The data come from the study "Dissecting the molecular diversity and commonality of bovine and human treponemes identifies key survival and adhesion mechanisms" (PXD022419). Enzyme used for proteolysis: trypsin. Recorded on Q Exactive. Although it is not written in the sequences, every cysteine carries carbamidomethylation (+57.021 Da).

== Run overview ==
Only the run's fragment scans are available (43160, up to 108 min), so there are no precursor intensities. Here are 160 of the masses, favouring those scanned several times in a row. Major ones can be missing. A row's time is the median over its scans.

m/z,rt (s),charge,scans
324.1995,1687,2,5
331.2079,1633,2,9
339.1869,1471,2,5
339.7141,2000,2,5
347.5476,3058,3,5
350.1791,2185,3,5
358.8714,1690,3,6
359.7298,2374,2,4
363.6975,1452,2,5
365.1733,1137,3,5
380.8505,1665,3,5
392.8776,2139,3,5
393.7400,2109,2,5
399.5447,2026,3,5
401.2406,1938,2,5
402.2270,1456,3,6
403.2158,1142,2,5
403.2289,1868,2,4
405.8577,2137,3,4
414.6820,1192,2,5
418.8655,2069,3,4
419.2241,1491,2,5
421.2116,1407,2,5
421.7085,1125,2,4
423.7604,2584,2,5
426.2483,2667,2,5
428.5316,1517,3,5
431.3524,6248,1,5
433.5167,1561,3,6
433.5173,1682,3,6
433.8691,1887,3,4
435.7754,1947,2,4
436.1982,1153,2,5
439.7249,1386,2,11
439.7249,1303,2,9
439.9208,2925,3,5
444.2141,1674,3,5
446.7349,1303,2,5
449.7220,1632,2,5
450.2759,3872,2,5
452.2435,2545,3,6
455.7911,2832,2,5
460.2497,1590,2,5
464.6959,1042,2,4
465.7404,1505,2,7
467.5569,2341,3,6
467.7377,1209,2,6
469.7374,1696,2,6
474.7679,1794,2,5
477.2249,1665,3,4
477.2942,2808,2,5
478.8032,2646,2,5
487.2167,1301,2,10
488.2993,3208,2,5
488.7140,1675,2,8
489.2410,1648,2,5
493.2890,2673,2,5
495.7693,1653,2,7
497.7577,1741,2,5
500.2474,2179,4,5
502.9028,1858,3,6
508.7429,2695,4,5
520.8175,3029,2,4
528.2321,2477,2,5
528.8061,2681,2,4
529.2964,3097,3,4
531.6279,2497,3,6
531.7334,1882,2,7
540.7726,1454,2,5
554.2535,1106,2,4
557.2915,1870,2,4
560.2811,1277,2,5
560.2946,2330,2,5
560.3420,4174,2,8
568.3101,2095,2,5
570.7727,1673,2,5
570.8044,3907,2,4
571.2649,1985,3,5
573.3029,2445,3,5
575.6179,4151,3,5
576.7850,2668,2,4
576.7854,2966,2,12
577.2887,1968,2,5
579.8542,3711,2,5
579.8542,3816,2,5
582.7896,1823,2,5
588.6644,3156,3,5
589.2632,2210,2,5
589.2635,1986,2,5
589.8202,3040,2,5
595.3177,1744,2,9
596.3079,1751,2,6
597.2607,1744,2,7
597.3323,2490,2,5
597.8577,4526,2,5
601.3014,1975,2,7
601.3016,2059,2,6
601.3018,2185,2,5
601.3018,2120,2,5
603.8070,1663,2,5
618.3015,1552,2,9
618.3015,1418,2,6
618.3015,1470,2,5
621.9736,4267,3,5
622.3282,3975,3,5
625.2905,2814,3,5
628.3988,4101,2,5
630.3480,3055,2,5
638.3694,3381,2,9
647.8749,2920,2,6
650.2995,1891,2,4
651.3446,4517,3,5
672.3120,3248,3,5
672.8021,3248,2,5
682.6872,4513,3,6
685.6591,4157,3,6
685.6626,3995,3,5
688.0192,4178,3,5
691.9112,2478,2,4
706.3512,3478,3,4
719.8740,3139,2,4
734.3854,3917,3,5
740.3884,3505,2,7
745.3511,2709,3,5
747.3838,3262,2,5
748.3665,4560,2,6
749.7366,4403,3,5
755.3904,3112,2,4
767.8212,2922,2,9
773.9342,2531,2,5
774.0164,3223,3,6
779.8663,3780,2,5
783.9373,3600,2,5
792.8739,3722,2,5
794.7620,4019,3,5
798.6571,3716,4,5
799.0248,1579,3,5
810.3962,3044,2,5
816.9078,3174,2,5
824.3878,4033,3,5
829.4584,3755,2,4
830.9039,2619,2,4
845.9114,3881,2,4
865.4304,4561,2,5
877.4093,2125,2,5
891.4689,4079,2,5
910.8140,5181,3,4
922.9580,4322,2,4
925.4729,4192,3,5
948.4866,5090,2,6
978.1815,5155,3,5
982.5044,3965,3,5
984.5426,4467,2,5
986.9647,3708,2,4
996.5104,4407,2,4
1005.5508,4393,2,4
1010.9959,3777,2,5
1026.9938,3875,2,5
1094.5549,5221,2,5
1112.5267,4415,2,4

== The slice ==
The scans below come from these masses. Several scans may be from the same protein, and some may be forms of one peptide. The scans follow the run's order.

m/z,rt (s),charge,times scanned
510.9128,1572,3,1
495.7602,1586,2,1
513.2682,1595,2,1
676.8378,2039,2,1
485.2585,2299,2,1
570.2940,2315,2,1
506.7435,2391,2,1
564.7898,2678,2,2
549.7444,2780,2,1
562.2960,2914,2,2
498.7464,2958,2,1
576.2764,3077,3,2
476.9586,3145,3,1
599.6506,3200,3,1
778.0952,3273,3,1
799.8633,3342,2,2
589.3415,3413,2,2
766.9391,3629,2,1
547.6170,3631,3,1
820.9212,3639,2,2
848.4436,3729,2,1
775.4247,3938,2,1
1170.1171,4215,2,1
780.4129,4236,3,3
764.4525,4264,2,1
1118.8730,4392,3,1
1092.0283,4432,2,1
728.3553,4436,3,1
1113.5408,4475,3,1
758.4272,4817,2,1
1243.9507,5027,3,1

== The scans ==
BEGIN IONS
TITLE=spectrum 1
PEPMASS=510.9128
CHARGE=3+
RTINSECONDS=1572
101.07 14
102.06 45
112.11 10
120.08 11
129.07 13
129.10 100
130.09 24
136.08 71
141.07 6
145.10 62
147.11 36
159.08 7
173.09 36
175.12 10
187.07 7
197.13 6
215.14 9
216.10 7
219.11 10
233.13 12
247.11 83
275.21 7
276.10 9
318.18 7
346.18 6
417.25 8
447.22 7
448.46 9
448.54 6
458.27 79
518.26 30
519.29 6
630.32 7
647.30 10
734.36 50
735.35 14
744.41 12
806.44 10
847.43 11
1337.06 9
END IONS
Fragment annotation: no assignments
Candidate peptides: not identified

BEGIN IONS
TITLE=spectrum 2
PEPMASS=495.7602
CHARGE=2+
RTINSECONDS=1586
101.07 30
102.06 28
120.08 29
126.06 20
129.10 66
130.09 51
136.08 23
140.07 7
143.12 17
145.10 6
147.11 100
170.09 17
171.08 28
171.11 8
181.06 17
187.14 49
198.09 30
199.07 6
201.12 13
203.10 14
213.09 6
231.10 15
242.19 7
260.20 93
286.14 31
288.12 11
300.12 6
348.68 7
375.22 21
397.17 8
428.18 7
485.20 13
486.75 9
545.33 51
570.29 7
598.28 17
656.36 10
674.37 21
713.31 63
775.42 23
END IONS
Fragment annotation: 147.11 y1 +K; 260.20 y2 +I; 375.22 y3 +D; 545.33 y5 +GL; 674.37 y6 +E; 775.42 y7 +T; 129.10 y1-H2O; 130.09 y1-NH3; 242.19 y2-H2O; 656.36 y6-H2O; 198.09 b2-H2O; 199.07 b2-NH3; 300.12 b3-NH3; 428.18 b4-H2O; 485.20 b5-H2O; 598.28 b6-H2O; 713.31 b7-H2O; 101.07 a1; 486.75 precursor-H2O++; 143.12 internal-GL-CO; 171.11 internal-GL; 203.10 internal-TE-CO; 213.09 internal-TE-H2O; 231.10 internal-TE; 286.14 internal-GLD; 288.12 internal-TEG; 102.06 Imm-E
Candidate peptides:
1) QSTEGLDIK, very strong, 99%

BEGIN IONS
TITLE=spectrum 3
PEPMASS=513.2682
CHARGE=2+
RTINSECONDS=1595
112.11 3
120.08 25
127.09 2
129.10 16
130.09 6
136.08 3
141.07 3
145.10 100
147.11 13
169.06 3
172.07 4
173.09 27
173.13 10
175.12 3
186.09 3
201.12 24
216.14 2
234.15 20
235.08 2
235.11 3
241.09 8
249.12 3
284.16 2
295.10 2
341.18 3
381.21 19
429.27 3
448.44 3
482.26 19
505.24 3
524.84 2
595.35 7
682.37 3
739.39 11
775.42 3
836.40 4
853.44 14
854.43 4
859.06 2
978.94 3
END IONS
Fragment annotation: 147.11 y1 +K; 234.15 y2 +S; 381.21 y3 +F; 482.26 y4 +T; 595.35 y5 +L; 739.39 y7 +GS; 853.44 y8 +N; 173.09 b2 +TA; 129.10 y1-H2O; 130.09 y1-NH3; 216.14 y2-H2O; 145.10 a2; 172.07 internal-NG; 173.13 internal-SL-CO; 186.09 internal-AN; 201.12 internal-SL; 235.11 internal-FS; 249.12 internal-TF; 120.08 Imm-F
Candidate peptides:
1) TANGSLTFSK, very strong, 99%

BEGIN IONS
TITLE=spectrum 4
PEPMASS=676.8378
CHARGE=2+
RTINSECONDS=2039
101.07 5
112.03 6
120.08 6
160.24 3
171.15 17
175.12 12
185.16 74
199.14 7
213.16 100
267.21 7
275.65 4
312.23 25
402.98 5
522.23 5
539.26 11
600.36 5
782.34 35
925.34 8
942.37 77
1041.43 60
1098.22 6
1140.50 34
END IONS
Fragment annotation: 175.12 y1 +R; 539.26 y4 +NSY; 782.34 y7 +GGE; 942.37 y8 +C; 1041.43 y9 +V; 1140.50 y10 +V; 213.16 b2 +VL; 312.23 b3 +V; 522.23 y4-NH3; 925.34 y8-NH3; 185.16 a2; 171.15 internal-VV-CO; 199.14 internal-VV
Candidate peptides:
1) VLVVCGGENSYR, very strong, 99%

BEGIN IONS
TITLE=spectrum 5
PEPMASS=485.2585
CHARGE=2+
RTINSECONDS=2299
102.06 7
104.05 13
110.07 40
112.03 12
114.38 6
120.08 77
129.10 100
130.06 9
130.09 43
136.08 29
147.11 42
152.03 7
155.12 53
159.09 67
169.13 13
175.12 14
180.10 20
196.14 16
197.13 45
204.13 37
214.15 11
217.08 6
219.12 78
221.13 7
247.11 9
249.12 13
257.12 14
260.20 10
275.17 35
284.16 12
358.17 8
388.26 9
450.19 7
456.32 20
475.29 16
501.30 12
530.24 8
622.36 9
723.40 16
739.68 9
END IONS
Fragment annotation: 147.11 y1 +K; 204.13 y2 +G; 275.17 y3 +A; 388.26 y4 +L; 475.29 y5 +S; 622.36 y6 +F; 723.40 y7 +T; 247.11 b2 +M[+15.9949]V; 129.10 y1-H2O; 130.09 y1-NH3; 284.16 b3-CH4SO; 219.12 a2; 221.13 internal-TF-CO; 249.12 internal-TF; 104.05 Imm-M; 120.08 Imm-F
Candidate peptides:
1) M[+15.9949]VTFSLAGK, very strong, 99%

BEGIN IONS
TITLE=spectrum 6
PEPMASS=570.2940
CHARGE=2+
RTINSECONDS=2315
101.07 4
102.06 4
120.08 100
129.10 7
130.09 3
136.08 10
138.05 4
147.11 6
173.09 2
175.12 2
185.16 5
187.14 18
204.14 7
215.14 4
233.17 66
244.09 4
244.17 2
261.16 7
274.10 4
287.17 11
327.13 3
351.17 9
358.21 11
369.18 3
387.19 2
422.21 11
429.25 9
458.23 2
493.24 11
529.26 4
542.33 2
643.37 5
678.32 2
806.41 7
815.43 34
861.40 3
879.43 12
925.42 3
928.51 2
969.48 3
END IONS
Fragment annotation: 147.11 y1 +K; 204.14 y2 +G; 351.17 y3 +M[+15.9949]; 422.21 y4 +A; 493.24 y5 +A; 879.43 y9; 261.16 b2 +FI; 129.10 y1-H2O; 130.09 y1-NH3; 287.17 y3-CH4SO; 358.21 y4-CH4SO; 429.25 y5-CH4SO; 542.33 y6-CH4SO; 643.37 y7-CH4SO; 815.43 y9-CH4SO; 928.51 y10-CH4SO; 233.17 a2; 187.14 internal-TL-CO; 215.14 internal-TL; 274.10 internal-GDT; 387.19 internal-IGDT; 120.08 Imm-F
Candidate peptides:
1) FIGDTLAAM[+15.9949]GK, very strong, 99%

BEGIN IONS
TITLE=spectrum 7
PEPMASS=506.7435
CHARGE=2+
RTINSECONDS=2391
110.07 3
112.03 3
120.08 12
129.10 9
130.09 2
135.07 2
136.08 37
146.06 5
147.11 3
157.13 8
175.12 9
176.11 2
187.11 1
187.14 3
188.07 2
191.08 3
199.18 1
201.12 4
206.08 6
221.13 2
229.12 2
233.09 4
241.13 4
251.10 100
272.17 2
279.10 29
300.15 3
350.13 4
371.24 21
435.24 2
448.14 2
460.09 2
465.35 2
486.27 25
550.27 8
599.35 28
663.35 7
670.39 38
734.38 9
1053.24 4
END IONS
Fragment annotation: 175.12 y1 +R; 435.24 y3 +IM[+15.9949]; 550.27 y4 +D; 663.35 y5 +I; 734.38 y6 +A; 279.10 b2 +DY; 350.13 b3 +A; 371.24 y3-CH4SO; 486.27 y4-CH4SO; 599.35 y5-CH4SO; 670.39 y6-CH4SO; 251.10 a2; 201.12 internal-ID-CO; 229.12 internal-ID; 300.15 internal-AID; 136.08 Imm-Y
Candidate peptides:
1) DYAIDIM[+15.9949]R, very strong, 99%

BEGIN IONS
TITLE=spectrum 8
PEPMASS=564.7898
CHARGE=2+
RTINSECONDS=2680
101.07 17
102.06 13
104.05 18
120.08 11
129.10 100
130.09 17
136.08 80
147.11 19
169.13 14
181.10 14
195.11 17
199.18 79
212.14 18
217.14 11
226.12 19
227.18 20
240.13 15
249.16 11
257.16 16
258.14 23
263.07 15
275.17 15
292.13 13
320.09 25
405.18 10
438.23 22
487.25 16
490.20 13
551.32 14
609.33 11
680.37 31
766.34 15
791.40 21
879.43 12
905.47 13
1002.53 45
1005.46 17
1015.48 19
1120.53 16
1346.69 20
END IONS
Fragment annotation: 609.33 y5; 680.37 y6 +A; 1015.48 y9 +GDY; 258.14 a3; 120.08 Imm-F; 136.08 Imm-Y
Candidate peptides:
1) IGDYAFSISR, strong, 90%
Another precursor seems to contribute: LLMDKDYIKEPPQELYQK [z=4] - 147.11 y1; 227.18 b2; 275.17 y2; 438.23 y3; 551.32 y4; 879.43 b7; 905.47 y7; 1002.53 y8

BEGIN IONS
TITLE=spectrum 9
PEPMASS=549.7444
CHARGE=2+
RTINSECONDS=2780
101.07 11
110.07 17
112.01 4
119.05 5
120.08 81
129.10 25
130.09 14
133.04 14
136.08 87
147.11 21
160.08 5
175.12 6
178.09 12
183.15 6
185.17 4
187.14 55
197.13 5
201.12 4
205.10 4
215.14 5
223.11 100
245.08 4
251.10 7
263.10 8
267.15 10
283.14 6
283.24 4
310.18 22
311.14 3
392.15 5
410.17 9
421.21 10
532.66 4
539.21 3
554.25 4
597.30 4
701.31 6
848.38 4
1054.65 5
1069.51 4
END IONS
Fragment annotation: 147.11 y1 +K; 310.18 y2 +Y; 554.25 y4 +DE; 701.31 y5 +F; 848.38 y6 +F; 251.10 b2 +SY; 129.10 y1-H2O; 130.09 y1-NH3; 421.21 y3-H2O; 223.11 a2; 245.08 internal-DE; 263.10 internal-FD; 283.14 internal-YF-CO; 311.14 internal-YF; 392.15 internal-FDE; 410.17 internal-FFD; 539.21 internal-FFDE; 120.08 Imm-F; 136.08 Imm-Y
Candidate peptides:
1) SYFFDEYK, very strong, 99%

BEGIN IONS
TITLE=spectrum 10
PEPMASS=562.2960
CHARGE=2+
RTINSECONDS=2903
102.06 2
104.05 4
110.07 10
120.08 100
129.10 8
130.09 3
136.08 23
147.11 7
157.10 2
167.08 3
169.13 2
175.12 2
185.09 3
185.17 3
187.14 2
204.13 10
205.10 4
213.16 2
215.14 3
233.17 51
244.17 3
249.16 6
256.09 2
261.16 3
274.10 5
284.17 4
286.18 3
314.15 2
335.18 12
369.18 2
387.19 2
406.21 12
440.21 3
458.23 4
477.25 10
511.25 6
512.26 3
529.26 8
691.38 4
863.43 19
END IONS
Compared with scan 6, this peptide measures about 16.00 Da lighter. Shared peaks include that scan's b2, y1 and y2. Moved by the same mass: that scan's y3 to 335.18, y4 to 406.21, y5 to 477.25, y9 to 863.43.
Fragment annotation: 147.11 y1 +K; 204.13 y2 +G; 335.18 y3 +M; 406.21 y4 +A; 477.25 y5 +A; 691.38 y7 +TL; 863.43 y9 +GD; 261.16 b2 +FI; 129.10 y1-H2O; 130.09 y1-NH3; 233.17 a2; 187.14 internal-TL-CO; 215.14 internal-TL; 256.09 internal-GDT-H2O; 274.10 internal-GDT; 286.18 internal-TLA; 387.19 internal-IGDT; 104.05 Imm-M; 120.08 Imm-F
Candidate peptides:
1) FIGDTLAAMGK, very strong, 99%

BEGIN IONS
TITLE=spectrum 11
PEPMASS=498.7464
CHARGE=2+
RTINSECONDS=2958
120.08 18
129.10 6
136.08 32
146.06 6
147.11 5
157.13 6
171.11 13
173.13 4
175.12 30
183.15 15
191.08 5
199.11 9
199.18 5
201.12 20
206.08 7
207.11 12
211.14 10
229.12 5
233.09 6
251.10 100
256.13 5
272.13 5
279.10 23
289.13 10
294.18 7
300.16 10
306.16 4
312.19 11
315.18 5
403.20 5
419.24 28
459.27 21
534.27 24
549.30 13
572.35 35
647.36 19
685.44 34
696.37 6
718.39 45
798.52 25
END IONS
Compared with scan 7, the neutral mass is about 15.99 Da lighter. Recurring here: that scan's b2 and y1. Moved by the same mass: that scan's y3 to 419.24, y4 to 534.27, y5 to 647.36, y6 to 718.39.
Fragment annotation: 175.12 y1 +R; 306.16 y2 +M; 419.24 y3 +I; 534.27 y4 +D; 647.36 y5 +I; 718.39 y6 +A; 279.10 b2 +DY; 289.13 y2-NH3; 315.18 y5-H2O++; 251.10 a2; 201.12 internal-ID-CO; 229.12 internal-ID; 300.16 internal-AID; 136.08 Imm-Y
Candidate peptides:
1) DYAIDIMR, very strong, 99%
Another precursor seems to contribute: TPLLLGLNR [z=2] - 199.11 b2; 312.19 b3; 459.27 y4; 572.35 y5; 685.44 y6; 798.52 y7

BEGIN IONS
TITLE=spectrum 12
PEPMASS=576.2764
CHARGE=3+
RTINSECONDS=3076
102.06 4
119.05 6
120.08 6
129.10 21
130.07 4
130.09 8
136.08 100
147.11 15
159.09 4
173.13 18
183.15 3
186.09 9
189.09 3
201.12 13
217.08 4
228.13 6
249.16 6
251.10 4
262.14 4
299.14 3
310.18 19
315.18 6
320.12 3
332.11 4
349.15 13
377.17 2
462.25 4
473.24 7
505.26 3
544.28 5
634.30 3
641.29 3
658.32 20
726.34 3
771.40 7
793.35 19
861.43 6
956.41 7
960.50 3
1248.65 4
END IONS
Fragment annotation: 147.11 y1 +K; 310.18 y2 +Y; 473.24 y3 +Y; 544.28 y4 +A; 658.32 y5 +N; 771.40 y6 +I; 462.25 b3 +KFW; 793.35 b6 +SED; 129.10 y1-H2O; 130.09 y1-NH3; 641.29 y5-NH3; 186.09 internal-NA; 189.09 internal-SE-CO; 217.08 internal-SE; 228.13 internal-IN; 332.11 internal-SED; 349.15 internal-NAY; 102.06 Imm-E; 120.08 Imm-F; 136.08 Imm-Y; 159.09 Imm-W
Candidate peptides:
1) KFWSEDYINAYYK, very strong, 98%
Another precursor seems to contribute: ISIYSSLVNLEKDDK [z=3] - 201.12 b2; 262.14 y2; 377.17 y3; 505.26 y4; 634.30 y5; 861.43 y7; 960.50 y8

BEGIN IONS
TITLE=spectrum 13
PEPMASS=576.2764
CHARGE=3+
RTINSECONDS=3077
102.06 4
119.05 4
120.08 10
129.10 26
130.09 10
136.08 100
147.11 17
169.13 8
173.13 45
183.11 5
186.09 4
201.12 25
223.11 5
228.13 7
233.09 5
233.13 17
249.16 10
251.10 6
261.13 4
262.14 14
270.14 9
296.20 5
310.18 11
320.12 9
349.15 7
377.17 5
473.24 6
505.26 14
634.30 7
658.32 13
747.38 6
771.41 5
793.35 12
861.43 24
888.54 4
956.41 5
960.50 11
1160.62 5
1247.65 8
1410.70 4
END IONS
The same precursor as scan 12 and at about the same time. Recurring here: that scan's b6, y1, y2, y3, y5 and y6.
Fragment annotation: 147.11 y1 +K; 310.18 y2 +Y; 473.24 y3 +Y; 658.32 y5 +NA; 771.41 y6 +I; 793.35 b6; 956.41 b7 +Y; 129.10 y1-H2O; 130.09 y1-NH3; 349.15 internal-NAY; 102.06 Imm-E; 120.08 Imm-F; 136.08 Imm-Y
Candidate peptides:
1) KFWSEDYINAYYK, very strong, 99%
Another precursor seems to contribute: ISIYSSLVNLEKDDK [z=3] - 201.12 b2; 262.14 y2; 377.17 y3; 505.26 y4; 634.30 y5; 861.43 y7; 960.50 y8; 1160.62 y10; 1247.65 y11; 1410.70 y12

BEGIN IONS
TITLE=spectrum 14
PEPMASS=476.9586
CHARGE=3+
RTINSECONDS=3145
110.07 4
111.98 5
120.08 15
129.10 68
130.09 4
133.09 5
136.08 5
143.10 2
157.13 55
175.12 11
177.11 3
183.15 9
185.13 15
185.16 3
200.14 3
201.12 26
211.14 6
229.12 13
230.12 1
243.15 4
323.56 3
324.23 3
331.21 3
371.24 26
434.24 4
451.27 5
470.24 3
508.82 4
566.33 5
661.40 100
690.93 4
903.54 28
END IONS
Fragment annotation: 175.12 y1 +R; 451.27 y3 +LY; 661.40 y5 +PI; 331.21 y5++; 903.54 y8 +GGK; 508.82 y9++ +L; 566.33 y10++ +D; 185.13 b2 +AL; 434.24 y3-NH3; 157.13 a2; 183.15 internal-PI-CO; 201.12 internal-LD-CO; 211.14 internal-PI; 229.12 internal-LD; 243.15 internal-GGK; 324.23 internal-PIL; 136.08 Imm-Y
Candidate peptides:
1) ALLDLGGKPILYR, very strong, 99%

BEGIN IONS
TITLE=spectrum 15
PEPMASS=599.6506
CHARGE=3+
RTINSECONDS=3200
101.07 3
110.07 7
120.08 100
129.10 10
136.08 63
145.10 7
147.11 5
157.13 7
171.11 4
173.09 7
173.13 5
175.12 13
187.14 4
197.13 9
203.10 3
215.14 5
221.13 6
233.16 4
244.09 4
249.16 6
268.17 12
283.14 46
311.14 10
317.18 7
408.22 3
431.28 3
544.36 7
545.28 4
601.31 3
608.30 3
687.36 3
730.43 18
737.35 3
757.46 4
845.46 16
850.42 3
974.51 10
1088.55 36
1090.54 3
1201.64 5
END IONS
Fragment annotation: 175.12 y1 +R; 431.28 y3 +QK; 544.36 y4 +I; 730.43 y5 +W; 845.46 y6 +D; 974.51 y7 +E; 1088.55 y8 +N; 1201.64 y9 +I; 601.31 y9++; 687.36 y11++ +TA; 311.14 b2 +FY; 283.14 a2; 145.10 internal-TA-CO; 173.09 internal-TA; 187.14 internal-IT-CO; 197.13 internal-IT-H2O; 215.14 internal-IT; 244.09 internal-NE; 101.07 Imm-Q; 120.08 Imm-F; 136.08 Imm-Y
Candidate peptides:
1) FYITAINEDWIQKR, very strong, 99%

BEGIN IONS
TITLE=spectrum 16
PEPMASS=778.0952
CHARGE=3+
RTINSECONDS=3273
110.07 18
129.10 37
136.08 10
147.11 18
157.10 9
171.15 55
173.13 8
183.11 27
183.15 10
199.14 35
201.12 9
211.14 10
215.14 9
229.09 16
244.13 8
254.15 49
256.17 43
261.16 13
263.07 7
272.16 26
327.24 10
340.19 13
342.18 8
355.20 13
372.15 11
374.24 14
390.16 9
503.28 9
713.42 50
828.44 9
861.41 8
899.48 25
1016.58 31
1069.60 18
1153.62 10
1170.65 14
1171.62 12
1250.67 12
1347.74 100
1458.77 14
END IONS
Fragment annotation: 147.11 y1 +K; 374.24 y3 +NI; 1016.58 y9; 1347.74 y12 +PPH; 199.14 b2 +VV; 256.17 b3 +G; 129.10 y1-H2O; 1458.77 y13-NH3; 828.44 b16-H2O++; 171.15 a2; 157.10 internal-VG; 183.15 internal-PI-CO; 211.14 internal-PI; 215.14 internal-TI; 244.13 internal-GVS; 390.16 internal-SSNT; 110.07 Imm-H
Candidate peptides:
1) VVGVSSNTIQPPHPIFGDINIK, strong, 85%
2) other, very weak, 15%

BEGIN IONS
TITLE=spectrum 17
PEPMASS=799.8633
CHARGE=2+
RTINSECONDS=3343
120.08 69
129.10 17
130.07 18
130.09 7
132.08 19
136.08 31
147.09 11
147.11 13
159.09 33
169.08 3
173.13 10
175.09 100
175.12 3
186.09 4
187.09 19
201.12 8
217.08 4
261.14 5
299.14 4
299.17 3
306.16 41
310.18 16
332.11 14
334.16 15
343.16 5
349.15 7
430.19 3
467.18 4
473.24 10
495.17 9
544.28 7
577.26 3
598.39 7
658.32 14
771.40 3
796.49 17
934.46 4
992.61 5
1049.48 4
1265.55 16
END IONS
Relative to scan 12, the neutral mass is about 128.10 Da lighter. The peaks in common include scan 12's y1, y2, y3, y4, y5 and y6. Moved by the same mass: scan 12's b3 to 334.16 (b2 here).
Fragment annotation: 147.11 y1 +K; 310.18 y2 +Y; 473.24 y3 +Y; 544.28 y4 +A; 658.32 y5 +N; 771.40 y6 +I; 934.46 y7 +Y; 1049.48 y8 +D; 1265.55 y10 +SE; 334.16 b2 +FW; 129.10 y1-H2O; 130.09 y1-NH3; 306.16 a2; 186.09 internal-NA; 217.08 internal-SE; 299.17 internal-INA; 332.11 internal-SED; 349.15 internal-NAY; 495.17 internal-SEDY; 120.08 Imm-F; 136.08 Imm-Y; 159.09 Imm-W
Candidate peptides:
1) FWSEDYINAYYK, very strong, 99%

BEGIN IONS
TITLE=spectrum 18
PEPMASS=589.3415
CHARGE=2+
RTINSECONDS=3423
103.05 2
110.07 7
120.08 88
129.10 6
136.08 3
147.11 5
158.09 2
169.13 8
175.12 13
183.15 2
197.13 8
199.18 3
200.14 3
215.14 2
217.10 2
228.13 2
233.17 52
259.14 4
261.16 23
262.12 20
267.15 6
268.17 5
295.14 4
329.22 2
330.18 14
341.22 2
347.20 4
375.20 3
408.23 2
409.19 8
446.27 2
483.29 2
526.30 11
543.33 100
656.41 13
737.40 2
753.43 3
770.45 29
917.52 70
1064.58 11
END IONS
Fragment annotation: 175.12 y1 +R; 347.20 y3 +AT; 446.27 y4 +V; 543.33 y5 +P; 656.41 y6 +I; 770.45 y7 +N; 917.52 y8 +F; 261.16 b2 +IF; 408.23 b3 +F; 158.09 y1-NH3; 259.14 y2-NH3; 330.18 y3-NH3; 526.30 y5-NH3; 753.43 y7-NH3; 233.17 a2; 169.13 internal-PV-CO; 197.13 internal-PV; 200.14 internal-NI-CO; 228.13 internal-NI; 262.12 internal-FN; 267.15 internal-FF-CO; 268.17 internal-PVA; 295.14 internal-FF; 375.20 internal-FNI; 409.19 internal-FFN; 120.08 Imm-F
Candidate peptides:
1) IFFNIPVATR, very strong, 99%

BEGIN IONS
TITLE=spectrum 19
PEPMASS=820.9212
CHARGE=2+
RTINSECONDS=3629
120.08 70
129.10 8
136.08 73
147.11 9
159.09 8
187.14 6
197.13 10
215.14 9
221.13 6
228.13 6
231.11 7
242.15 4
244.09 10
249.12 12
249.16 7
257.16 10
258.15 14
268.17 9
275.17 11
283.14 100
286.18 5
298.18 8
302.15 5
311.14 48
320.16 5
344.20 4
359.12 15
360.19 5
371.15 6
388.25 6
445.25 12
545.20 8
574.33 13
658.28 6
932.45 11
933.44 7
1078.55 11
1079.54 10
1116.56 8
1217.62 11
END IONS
Relative to scan 15, this peptide measures about 156.10 Da lighter. Shared peaks include that scan's b2. Moved by the same mass: that scan's y3 to 275.17 (y2 here), y4 to 388.25 (y3 here), y5 to 574.33 (y4 here), y8 to 932.45 (y7 here).
Fragment annotation: 147.11 y1 +K; 275.17 y2 +Q; 388.25 y3 +I; 574.33 y4 +W; 932.45 y7 +NED; 1116.56 y9 +AI; 1217.62 y10 +T; 311.14 b2 +FY; 129.10 y1-H2O; 257.16 y2-H2O; 258.15 y2-NH3; 283.14 a2; 187.14 internal-IT-CO; 197.13 internal-IT-H2O; 215.14 internal-IT; 228.13 internal-IN; 242.15 internal-IQ; 244.09 internal-NE; 268.17 internal-ITA-H2O; 286.18 internal-ITA; 359.12 internal-NED; 545.20 internal-NEDW; 120.08 Imm-F; 136.08 Imm-Y; 159.09 Imm-W
Candidate peptides:
1) FYITAINEDWIQK, very strong, 99%

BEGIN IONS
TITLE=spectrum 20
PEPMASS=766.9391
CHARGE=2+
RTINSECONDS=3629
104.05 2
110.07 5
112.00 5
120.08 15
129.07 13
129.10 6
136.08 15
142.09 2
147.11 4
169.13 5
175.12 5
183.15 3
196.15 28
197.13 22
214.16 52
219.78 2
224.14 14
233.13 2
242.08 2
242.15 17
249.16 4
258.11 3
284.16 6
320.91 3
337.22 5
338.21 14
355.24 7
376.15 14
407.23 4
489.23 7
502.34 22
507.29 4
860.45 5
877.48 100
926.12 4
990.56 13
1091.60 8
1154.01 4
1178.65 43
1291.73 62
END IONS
Fragment annotation: 175.12 y1 +R; 502.34 y4 +IIT; 877.48 y7 +PYD; 990.56 y8 +I; 1091.60 y9 +T; 1178.65 y10 +S; 1291.73 y11 +L; 242.15 b2 +QI; 355.24 b3 +L; 860.45 y7-NH3; 224.14 b2-H2O; 337.22 b3-H2O; 338.21 b3-NH3; 214.16 a2; 376.15 internal-PYD; 136.08 Imm-Y
Candidate peptides:
1) QILSTIPYDIITR, very strong, 99%

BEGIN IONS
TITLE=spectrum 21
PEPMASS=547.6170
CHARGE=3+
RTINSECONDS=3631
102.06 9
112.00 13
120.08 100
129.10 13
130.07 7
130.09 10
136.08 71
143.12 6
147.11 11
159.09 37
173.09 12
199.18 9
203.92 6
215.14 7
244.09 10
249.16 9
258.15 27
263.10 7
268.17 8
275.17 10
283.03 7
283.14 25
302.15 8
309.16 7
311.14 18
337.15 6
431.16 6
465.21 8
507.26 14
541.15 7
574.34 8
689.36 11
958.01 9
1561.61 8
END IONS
The same neutral mass as scan 19, in a different charge state and at about the same time. The peaks in common include scan 19's b2, y1, y2 and y4.
Fragment annotation: 147.11 y1 +K; 275.17 y2 +Q; 574.34 y4 +WI; 689.36 y5 +D; 311.14 b2 +FY; 129.10 y1-H2O; 130.09 y1-NH3; 258.15 y2-NH3; 507.26 b4-H2O; 283.14 a2; 173.09 internal-TA; 215.14 internal-IT; 244.09 internal-NE; 431.16 internal-EDW; 102.06 Imm-E; 120.08 Imm-F; 136.08 Imm-Y; 159.09 Imm-W
Candidate peptides:
1) FYITAINEDWIQK, strong, 90%

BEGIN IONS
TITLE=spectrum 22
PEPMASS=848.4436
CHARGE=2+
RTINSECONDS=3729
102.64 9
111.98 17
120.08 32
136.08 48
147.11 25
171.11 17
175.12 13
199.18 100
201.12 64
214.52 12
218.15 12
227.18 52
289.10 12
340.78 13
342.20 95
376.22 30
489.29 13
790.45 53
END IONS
Fragment annotation: 147.11 y1 +K; 218.15 y2 +A; 376.22 y4 +SA; 790.45 y8; 227.18 b2 +LL; 342.20 b3 +D; 201.12 y2-NH3; 199.18 a2; 171.11 internal-IG; 289.10 internal-GCA; 120.08 Imm-F; 136.08 Imm-Y
Candidate peptides:
1) LLDIGCAYGPFISAAK, strong, 90%

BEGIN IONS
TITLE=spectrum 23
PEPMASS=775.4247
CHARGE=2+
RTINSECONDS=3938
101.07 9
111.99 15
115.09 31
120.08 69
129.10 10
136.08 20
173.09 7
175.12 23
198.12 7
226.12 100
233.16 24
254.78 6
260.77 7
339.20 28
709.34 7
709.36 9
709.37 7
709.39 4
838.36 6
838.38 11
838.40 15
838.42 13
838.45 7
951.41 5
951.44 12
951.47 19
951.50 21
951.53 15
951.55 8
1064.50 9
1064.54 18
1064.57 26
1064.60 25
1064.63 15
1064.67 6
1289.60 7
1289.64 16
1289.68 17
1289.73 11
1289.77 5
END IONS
Fragment annotation: 175.12 y1 +R; 709.36 y6; 838.40 y7 +E; 951.50 y8 +I; 1064.57 y9 +L; 1289.68 y11 +PQ; 233.16 a2; 339.20 internal-LPQ; 101.07 Imm-Q; 120.08 Imm-F; 136.08 Imm-Y
Candidate peptides:
1) FLPQLIENLSYGR, very strong, 99%

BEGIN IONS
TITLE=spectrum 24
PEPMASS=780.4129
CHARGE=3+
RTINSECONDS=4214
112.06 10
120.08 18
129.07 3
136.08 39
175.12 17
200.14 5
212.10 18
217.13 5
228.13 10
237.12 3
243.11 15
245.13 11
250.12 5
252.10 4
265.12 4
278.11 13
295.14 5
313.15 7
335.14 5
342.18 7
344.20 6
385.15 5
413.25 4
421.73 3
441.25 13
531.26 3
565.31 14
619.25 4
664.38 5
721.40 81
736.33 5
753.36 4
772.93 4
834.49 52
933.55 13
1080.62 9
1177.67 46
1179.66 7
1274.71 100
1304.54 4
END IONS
Fragment annotation: 175.12 y1 +R; 565.31 y4 +YNL; 664.38 y5 +V; 721.40 y6 +G; 834.49 y7 +L; 933.55 y8 +V; 1080.62 y9 +F; 1177.67 y10 +P; 1274.71 y11 +P; 129.07 b2 +AG; 243.11 b3 +N; 753.36 b7; 736.33 b7-NH3; 200.14 internal-NL-CO; 212.10 internal-PN; 217.13 internal-PF-CO; 228.13 internal-NL; 237.12 internal-TY-CO; 245.13 internal-PF; 250.12 internal-YN-CO; 265.12 internal-TY; 278.11 internal-YN; 295.14 internal-PNT-H2O; 313.15 internal-PNT; 342.18 internal-PPF; 344.20 internal-PFV; 441.25 internal-PPFV; 120.08 Imm-F; 136.08 Imm-Y
Candidate peptides:
1) AGNFTYVPNTPPFVLGVYNLR, very strong, 99%

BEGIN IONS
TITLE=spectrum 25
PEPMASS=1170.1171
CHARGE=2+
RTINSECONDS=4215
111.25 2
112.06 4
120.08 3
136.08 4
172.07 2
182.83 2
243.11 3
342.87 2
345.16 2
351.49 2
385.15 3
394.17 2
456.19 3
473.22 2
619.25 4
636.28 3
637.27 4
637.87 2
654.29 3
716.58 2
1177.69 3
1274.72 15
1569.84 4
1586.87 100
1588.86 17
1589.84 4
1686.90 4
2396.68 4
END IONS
The same neutral mass as scan 24, at another charge and at about the same time. Recurring here: scan 24's b3, y10 and y11.
Fragment annotation: 1177.69 y10; 1274.72 y11 +P; 637.87 y11++; 1586.87 y14 +PNT; 243.11 b3 +AGN; 654.29 b6 +FTY; 1569.84 y14-NH3; 473.22 b5-H2O; 636.28 b6-H2O; 637.27 b6-NH3; 172.07 internal-GN; 120.08 Imm-F; 136.08 Imm-Y
Candidate peptides:
1) AGNFTYVPNTPPFVLGVYNLR, strong, 90%

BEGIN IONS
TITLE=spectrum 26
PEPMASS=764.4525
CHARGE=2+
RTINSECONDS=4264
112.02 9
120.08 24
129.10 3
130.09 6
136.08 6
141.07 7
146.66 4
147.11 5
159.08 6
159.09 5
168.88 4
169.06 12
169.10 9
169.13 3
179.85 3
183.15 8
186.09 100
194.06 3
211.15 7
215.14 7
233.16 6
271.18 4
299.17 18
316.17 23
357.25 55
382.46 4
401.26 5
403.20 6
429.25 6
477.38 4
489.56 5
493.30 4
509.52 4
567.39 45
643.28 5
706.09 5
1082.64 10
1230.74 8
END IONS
Fragment annotation: 147.11 y1 +K; 357.25 y3 +PL; 567.39 y5 +PL; 186.09 b2 +AN; 299.17 b3 +I; 129.10 y1-H2O; 130.09 y1-NH3; 169.06 b2-NH3; 271.18 a3; 169.10 internal-PA; 183.15 internal-IP-CO; 211.15 internal-IP; 316.17 internal-PAF; 403.20 internal-FSPA; 429.25 internal-PAFI; 120.08 Imm-F
Candidate peptides:
1) ANIFSPAFIPLPLK, strong, 90%

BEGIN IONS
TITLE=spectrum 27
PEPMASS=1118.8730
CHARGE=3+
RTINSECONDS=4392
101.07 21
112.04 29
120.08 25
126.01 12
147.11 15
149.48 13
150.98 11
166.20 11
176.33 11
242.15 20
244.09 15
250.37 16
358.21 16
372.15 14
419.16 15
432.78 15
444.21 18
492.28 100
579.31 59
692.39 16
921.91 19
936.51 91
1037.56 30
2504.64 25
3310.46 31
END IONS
Fragment annotation: 147.11 y1 +K; 492.28 y4 +PFT; 579.31 y5 +S; 692.39 y6 +L; 936.51 y8 +PF; 1037.56 y9 +T; 419.16 b3 +DM[+15.9949]R; 444.21 b8++; 242.15 internal-LQ; 244.09 internal-NE; 358.21 internal-PFL; 372.15 internal-QNE; 101.07 Imm-Q; 120.08 Imm-F
Candidate peptides:
1) DM[+15.9949]RPSGNLQIQNEQDADEFLTPFLSPFTK, strong, 90%

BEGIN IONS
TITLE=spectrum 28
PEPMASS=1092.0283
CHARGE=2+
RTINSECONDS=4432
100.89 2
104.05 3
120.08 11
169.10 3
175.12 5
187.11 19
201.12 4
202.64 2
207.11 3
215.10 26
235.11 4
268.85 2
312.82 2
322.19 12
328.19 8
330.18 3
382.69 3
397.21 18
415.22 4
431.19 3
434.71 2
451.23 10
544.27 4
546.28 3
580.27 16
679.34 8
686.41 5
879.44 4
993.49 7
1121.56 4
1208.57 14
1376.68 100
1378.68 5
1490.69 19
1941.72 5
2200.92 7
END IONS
Fragment annotation: 175.12 y1 +R; 322.19 y2 +F; 451.23 y3 +E; 580.27 y4 +E; 679.34 y5 +V; 879.44 y7 +SL; 993.49 y8 +N; 1121.56 y9 +Q; 1208.57 y10 +S; 1376.68 y12 +PA; 215.10 b2 +DV; 328.19 b3 +L; 415.22 b4 +S; 397.21 b4-H2O; 544.27 b5-H2O; 187.11 a2; 169.10 internal-PA; 201.12 internal-LS; 207.11 internal-SF-CO; 235.11 internal-SF; 104.05 Imm-M; 120.08 Imm-F
Candidate peptides:
1) DVLSFMNPASQNSLVEEFR, very strong, 99%

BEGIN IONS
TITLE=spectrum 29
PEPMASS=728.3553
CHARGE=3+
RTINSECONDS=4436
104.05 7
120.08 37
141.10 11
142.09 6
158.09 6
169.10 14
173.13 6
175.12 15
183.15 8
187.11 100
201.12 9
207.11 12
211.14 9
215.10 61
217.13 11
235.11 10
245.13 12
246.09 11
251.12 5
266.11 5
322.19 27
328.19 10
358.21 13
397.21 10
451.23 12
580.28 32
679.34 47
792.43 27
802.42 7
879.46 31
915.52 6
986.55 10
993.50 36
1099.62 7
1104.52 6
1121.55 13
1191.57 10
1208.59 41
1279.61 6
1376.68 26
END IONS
The same neutral mass as scan 28, in a different charge state and at about the same time. The peaks in common include that scan's y3, y4, y5, y7, y8, y9, y10 and y12.
Fragment annotation: 175.12 y1 +R; 322.19 y2 +F; 451.23 y3 +E; 580.28 y4 +E; 679.34 y5 +V; 792.43 y6 +L; 879.46 y7 +S; 993.50 y8 +N; 1121.55 y9 +Q; 1208.59 y10 +S; 1376.68 y12 +PA; 215.10 b2 +DV; 328.19 b3 +L; 158.09 y1-NH3; 1104.52 y9-NH3; 1191.57 y10-NH3; 397.21 b4-H2O; 187.11 a2; 141.10 internal-PA-CO; 169.10 internal-PA; 173.13 internal-LS-CO; 201.12 internal-LS; 207.11 internal-SF-CO; 235.11 internal-SF; 246.09 internal-MN; 104.05 Imm-M; 120.08 Imm-F
Candidate peptides:
1) DVLSFMNPASQNSLVEEFR, very strong, 99%

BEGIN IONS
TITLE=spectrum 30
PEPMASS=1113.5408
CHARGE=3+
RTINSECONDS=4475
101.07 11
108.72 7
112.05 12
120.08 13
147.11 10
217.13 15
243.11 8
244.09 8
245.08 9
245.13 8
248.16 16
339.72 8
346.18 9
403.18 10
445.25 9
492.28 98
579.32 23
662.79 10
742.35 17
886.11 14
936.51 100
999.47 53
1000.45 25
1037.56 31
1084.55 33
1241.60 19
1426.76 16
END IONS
Against scan 27, the neutral mass is about 16.00 Da lighter. The peaks in common include that scan's y1, y4, y5, y8 and y9. Moved by the same mass: scan 27's b3 to 403.18.
Fragment annotation: 147.11 y1 +K; 248.16 y2 +T; 492.28 y4 +PF; 579.32 y5 +S; 936.51 y8 +PFL; 1037.56 y9 +T; 1426.76 y12 +EFL; 403.18 b3 +DMR; 999.47 b9; 742.35 b13++; 217.13 internal-PF-CO; 243.11 internal-QN; 244.09 internal-NE; 245.08 internal-DE; 245.13 internal-PF; 346.18 internal-TPF; 101.07 Imm-Q; 120.08 Imm-F
Candidate peptides:
1) DMRPSGNLQIQNEQDADEFLTPFLSPFTK, strong, 90%

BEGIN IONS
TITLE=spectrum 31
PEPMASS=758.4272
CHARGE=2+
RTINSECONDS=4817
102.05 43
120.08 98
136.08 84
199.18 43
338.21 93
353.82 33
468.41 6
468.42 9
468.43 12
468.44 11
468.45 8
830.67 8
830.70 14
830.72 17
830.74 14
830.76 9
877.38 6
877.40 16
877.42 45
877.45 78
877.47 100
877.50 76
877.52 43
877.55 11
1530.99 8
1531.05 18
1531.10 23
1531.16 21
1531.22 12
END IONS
Fragment annotation: 877.47 y7; 338.21 b3 +[-17.0265]-QIL; 136.08 Imm-Y
Candidate peptides:
1) [-17.0265]-QILSTIPYDIITR, weak, 60%
2) other, weak, 40%

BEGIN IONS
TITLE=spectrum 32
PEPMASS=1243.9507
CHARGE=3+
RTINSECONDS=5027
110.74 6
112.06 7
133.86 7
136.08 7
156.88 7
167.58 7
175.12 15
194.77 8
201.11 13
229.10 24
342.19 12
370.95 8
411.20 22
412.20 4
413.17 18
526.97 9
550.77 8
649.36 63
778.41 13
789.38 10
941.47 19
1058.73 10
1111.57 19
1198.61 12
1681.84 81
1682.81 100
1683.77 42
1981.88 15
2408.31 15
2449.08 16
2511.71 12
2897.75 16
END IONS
Fragment annotation: 175.12 y1 +R; 649.36 y5; 778.41 y6 +E; 941.47 y7 +Y; 1111.57 y9 +GI; 1198.61 y10 +S; 1681.84 y15; 1682.81 y31-H2O++; 201.11 internal-PM-CO; 229.10 internal-PM; 342.19 internal-PML; 413.17 internal-PDEA; 136.08 Imm-Y
Candidate peptides:
1) IYANDFDLLAISNAPMLSVPDEAASGIYEPYITR, weak, 60%
2) other, weak, 40%

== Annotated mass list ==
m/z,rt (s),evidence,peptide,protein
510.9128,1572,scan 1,not assigned,-
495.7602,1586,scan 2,QSTEGLDIK,cheW-1
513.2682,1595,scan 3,TANGSLTFSK,cheW-1
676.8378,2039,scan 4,VLVVCGGENSYR,Cytidyltransferase-like protein (S6A1I6)
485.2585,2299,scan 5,M[+15.9949]VTFSLAGK,cheW-1
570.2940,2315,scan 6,FIGDTLAAM[+15.9949]GK,cheW-1
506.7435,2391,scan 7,DYAIDIM[+15.9949]R,cheW-1
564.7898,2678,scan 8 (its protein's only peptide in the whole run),IGDYAFSISR,a variant or close relative of PhoU domain-containing protein (A0AA87NQD7) (rests on one peptide)
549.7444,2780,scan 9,SYFFDEYK,Cytidyltransferase-like protein (S6A1I6)
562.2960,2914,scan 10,FIGDTLAAMGK,cheW-1
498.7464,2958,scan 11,DYAIDIMR,cheW-1
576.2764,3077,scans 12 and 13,KFWSEDYINAYYK,cheW-1
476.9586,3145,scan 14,ALLDLGGKPILYR,Cytidyltransferase-like protein (S6A1I6)
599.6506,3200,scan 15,FYITAINEDWIQKR,cheW-1
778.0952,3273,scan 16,VVGVSSNTIQPPHPIFGDINIK,cheW-1
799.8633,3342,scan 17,FWSEDYINAYYK,cheW-1
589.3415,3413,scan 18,IFFNIPVATR,cheW-1
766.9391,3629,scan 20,QILSTIPYDIITR,Cytidyltransferase-like protein (S6A1I6)
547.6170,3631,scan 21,FYITAINEDWIQK,cheW-1
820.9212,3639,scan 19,FYITAINEDWIQK,cheW-1
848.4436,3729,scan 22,LLDIGCAYGPFISAAK,Cytidyltransferase-like protein (S6A1I6)
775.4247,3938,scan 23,FLPQLIENLSYGR,Cytidyltransferase-like protein (S6A1I6)
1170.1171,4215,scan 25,AGNFTYVPNTPPFVLGVYNLR,cheW-1
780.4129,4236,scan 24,AGNFTYVPNTPPFVLGVYNLR,cheW-1
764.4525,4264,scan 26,ANIFSPAFIPLPLK,Cytidyltransferase-like protein (S6A1I6)
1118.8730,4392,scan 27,DM[+15.9949]RPSGNLQIQNEQDADEFLTPFLSPFTK,cheW-1
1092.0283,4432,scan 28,DVLSFMNPASQNSLVEEFR,cheW-1
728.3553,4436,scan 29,DVLSFMNPASQNSLVEEFR,cheW-1
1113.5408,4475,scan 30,DMRPSGNLQIQNEQDADEFLTPFLSPFTK,cheW-1
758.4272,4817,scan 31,[-17.0265]-QILSTIPYDIITR (uncertain),"Cytidyltransferase-like protein (S6A1I6), if the peptide is right"
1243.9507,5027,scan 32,IYANDFDLLAISNAPMLSVPDEAASGIYEPYITR (uncertain),"cheW-1, if the peptide is right"

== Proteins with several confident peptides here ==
- Scans 2, 3, 5, 6, 7, 10, 11, 12, 13, 15, 16, 17, 18, 19, 21, 24, 25, 27, 28, 29 and 30: 14 peptides of Chemotaxis protein CheW (cheW-1, S6A3I6, Treponema pedis). These scans cover residues 35-51, 58-78, 89-98, 126-147, 199-232, 238-279, 354-363 and 392-410 of its 447 residues. Scan 32 may belong here too.
- Scans 4, 9, 14, 20, 22, 23 and 26: 7 peptides of Cytidyltransferase-like protein (TPE_2229, S6A1I6, Treponema pedis). These scans cover residues 25-37, 288-300, 367-380, 405-416, 541-553, 612-619 and 667-682 of its 880 residues. Scan 31 may belong here too.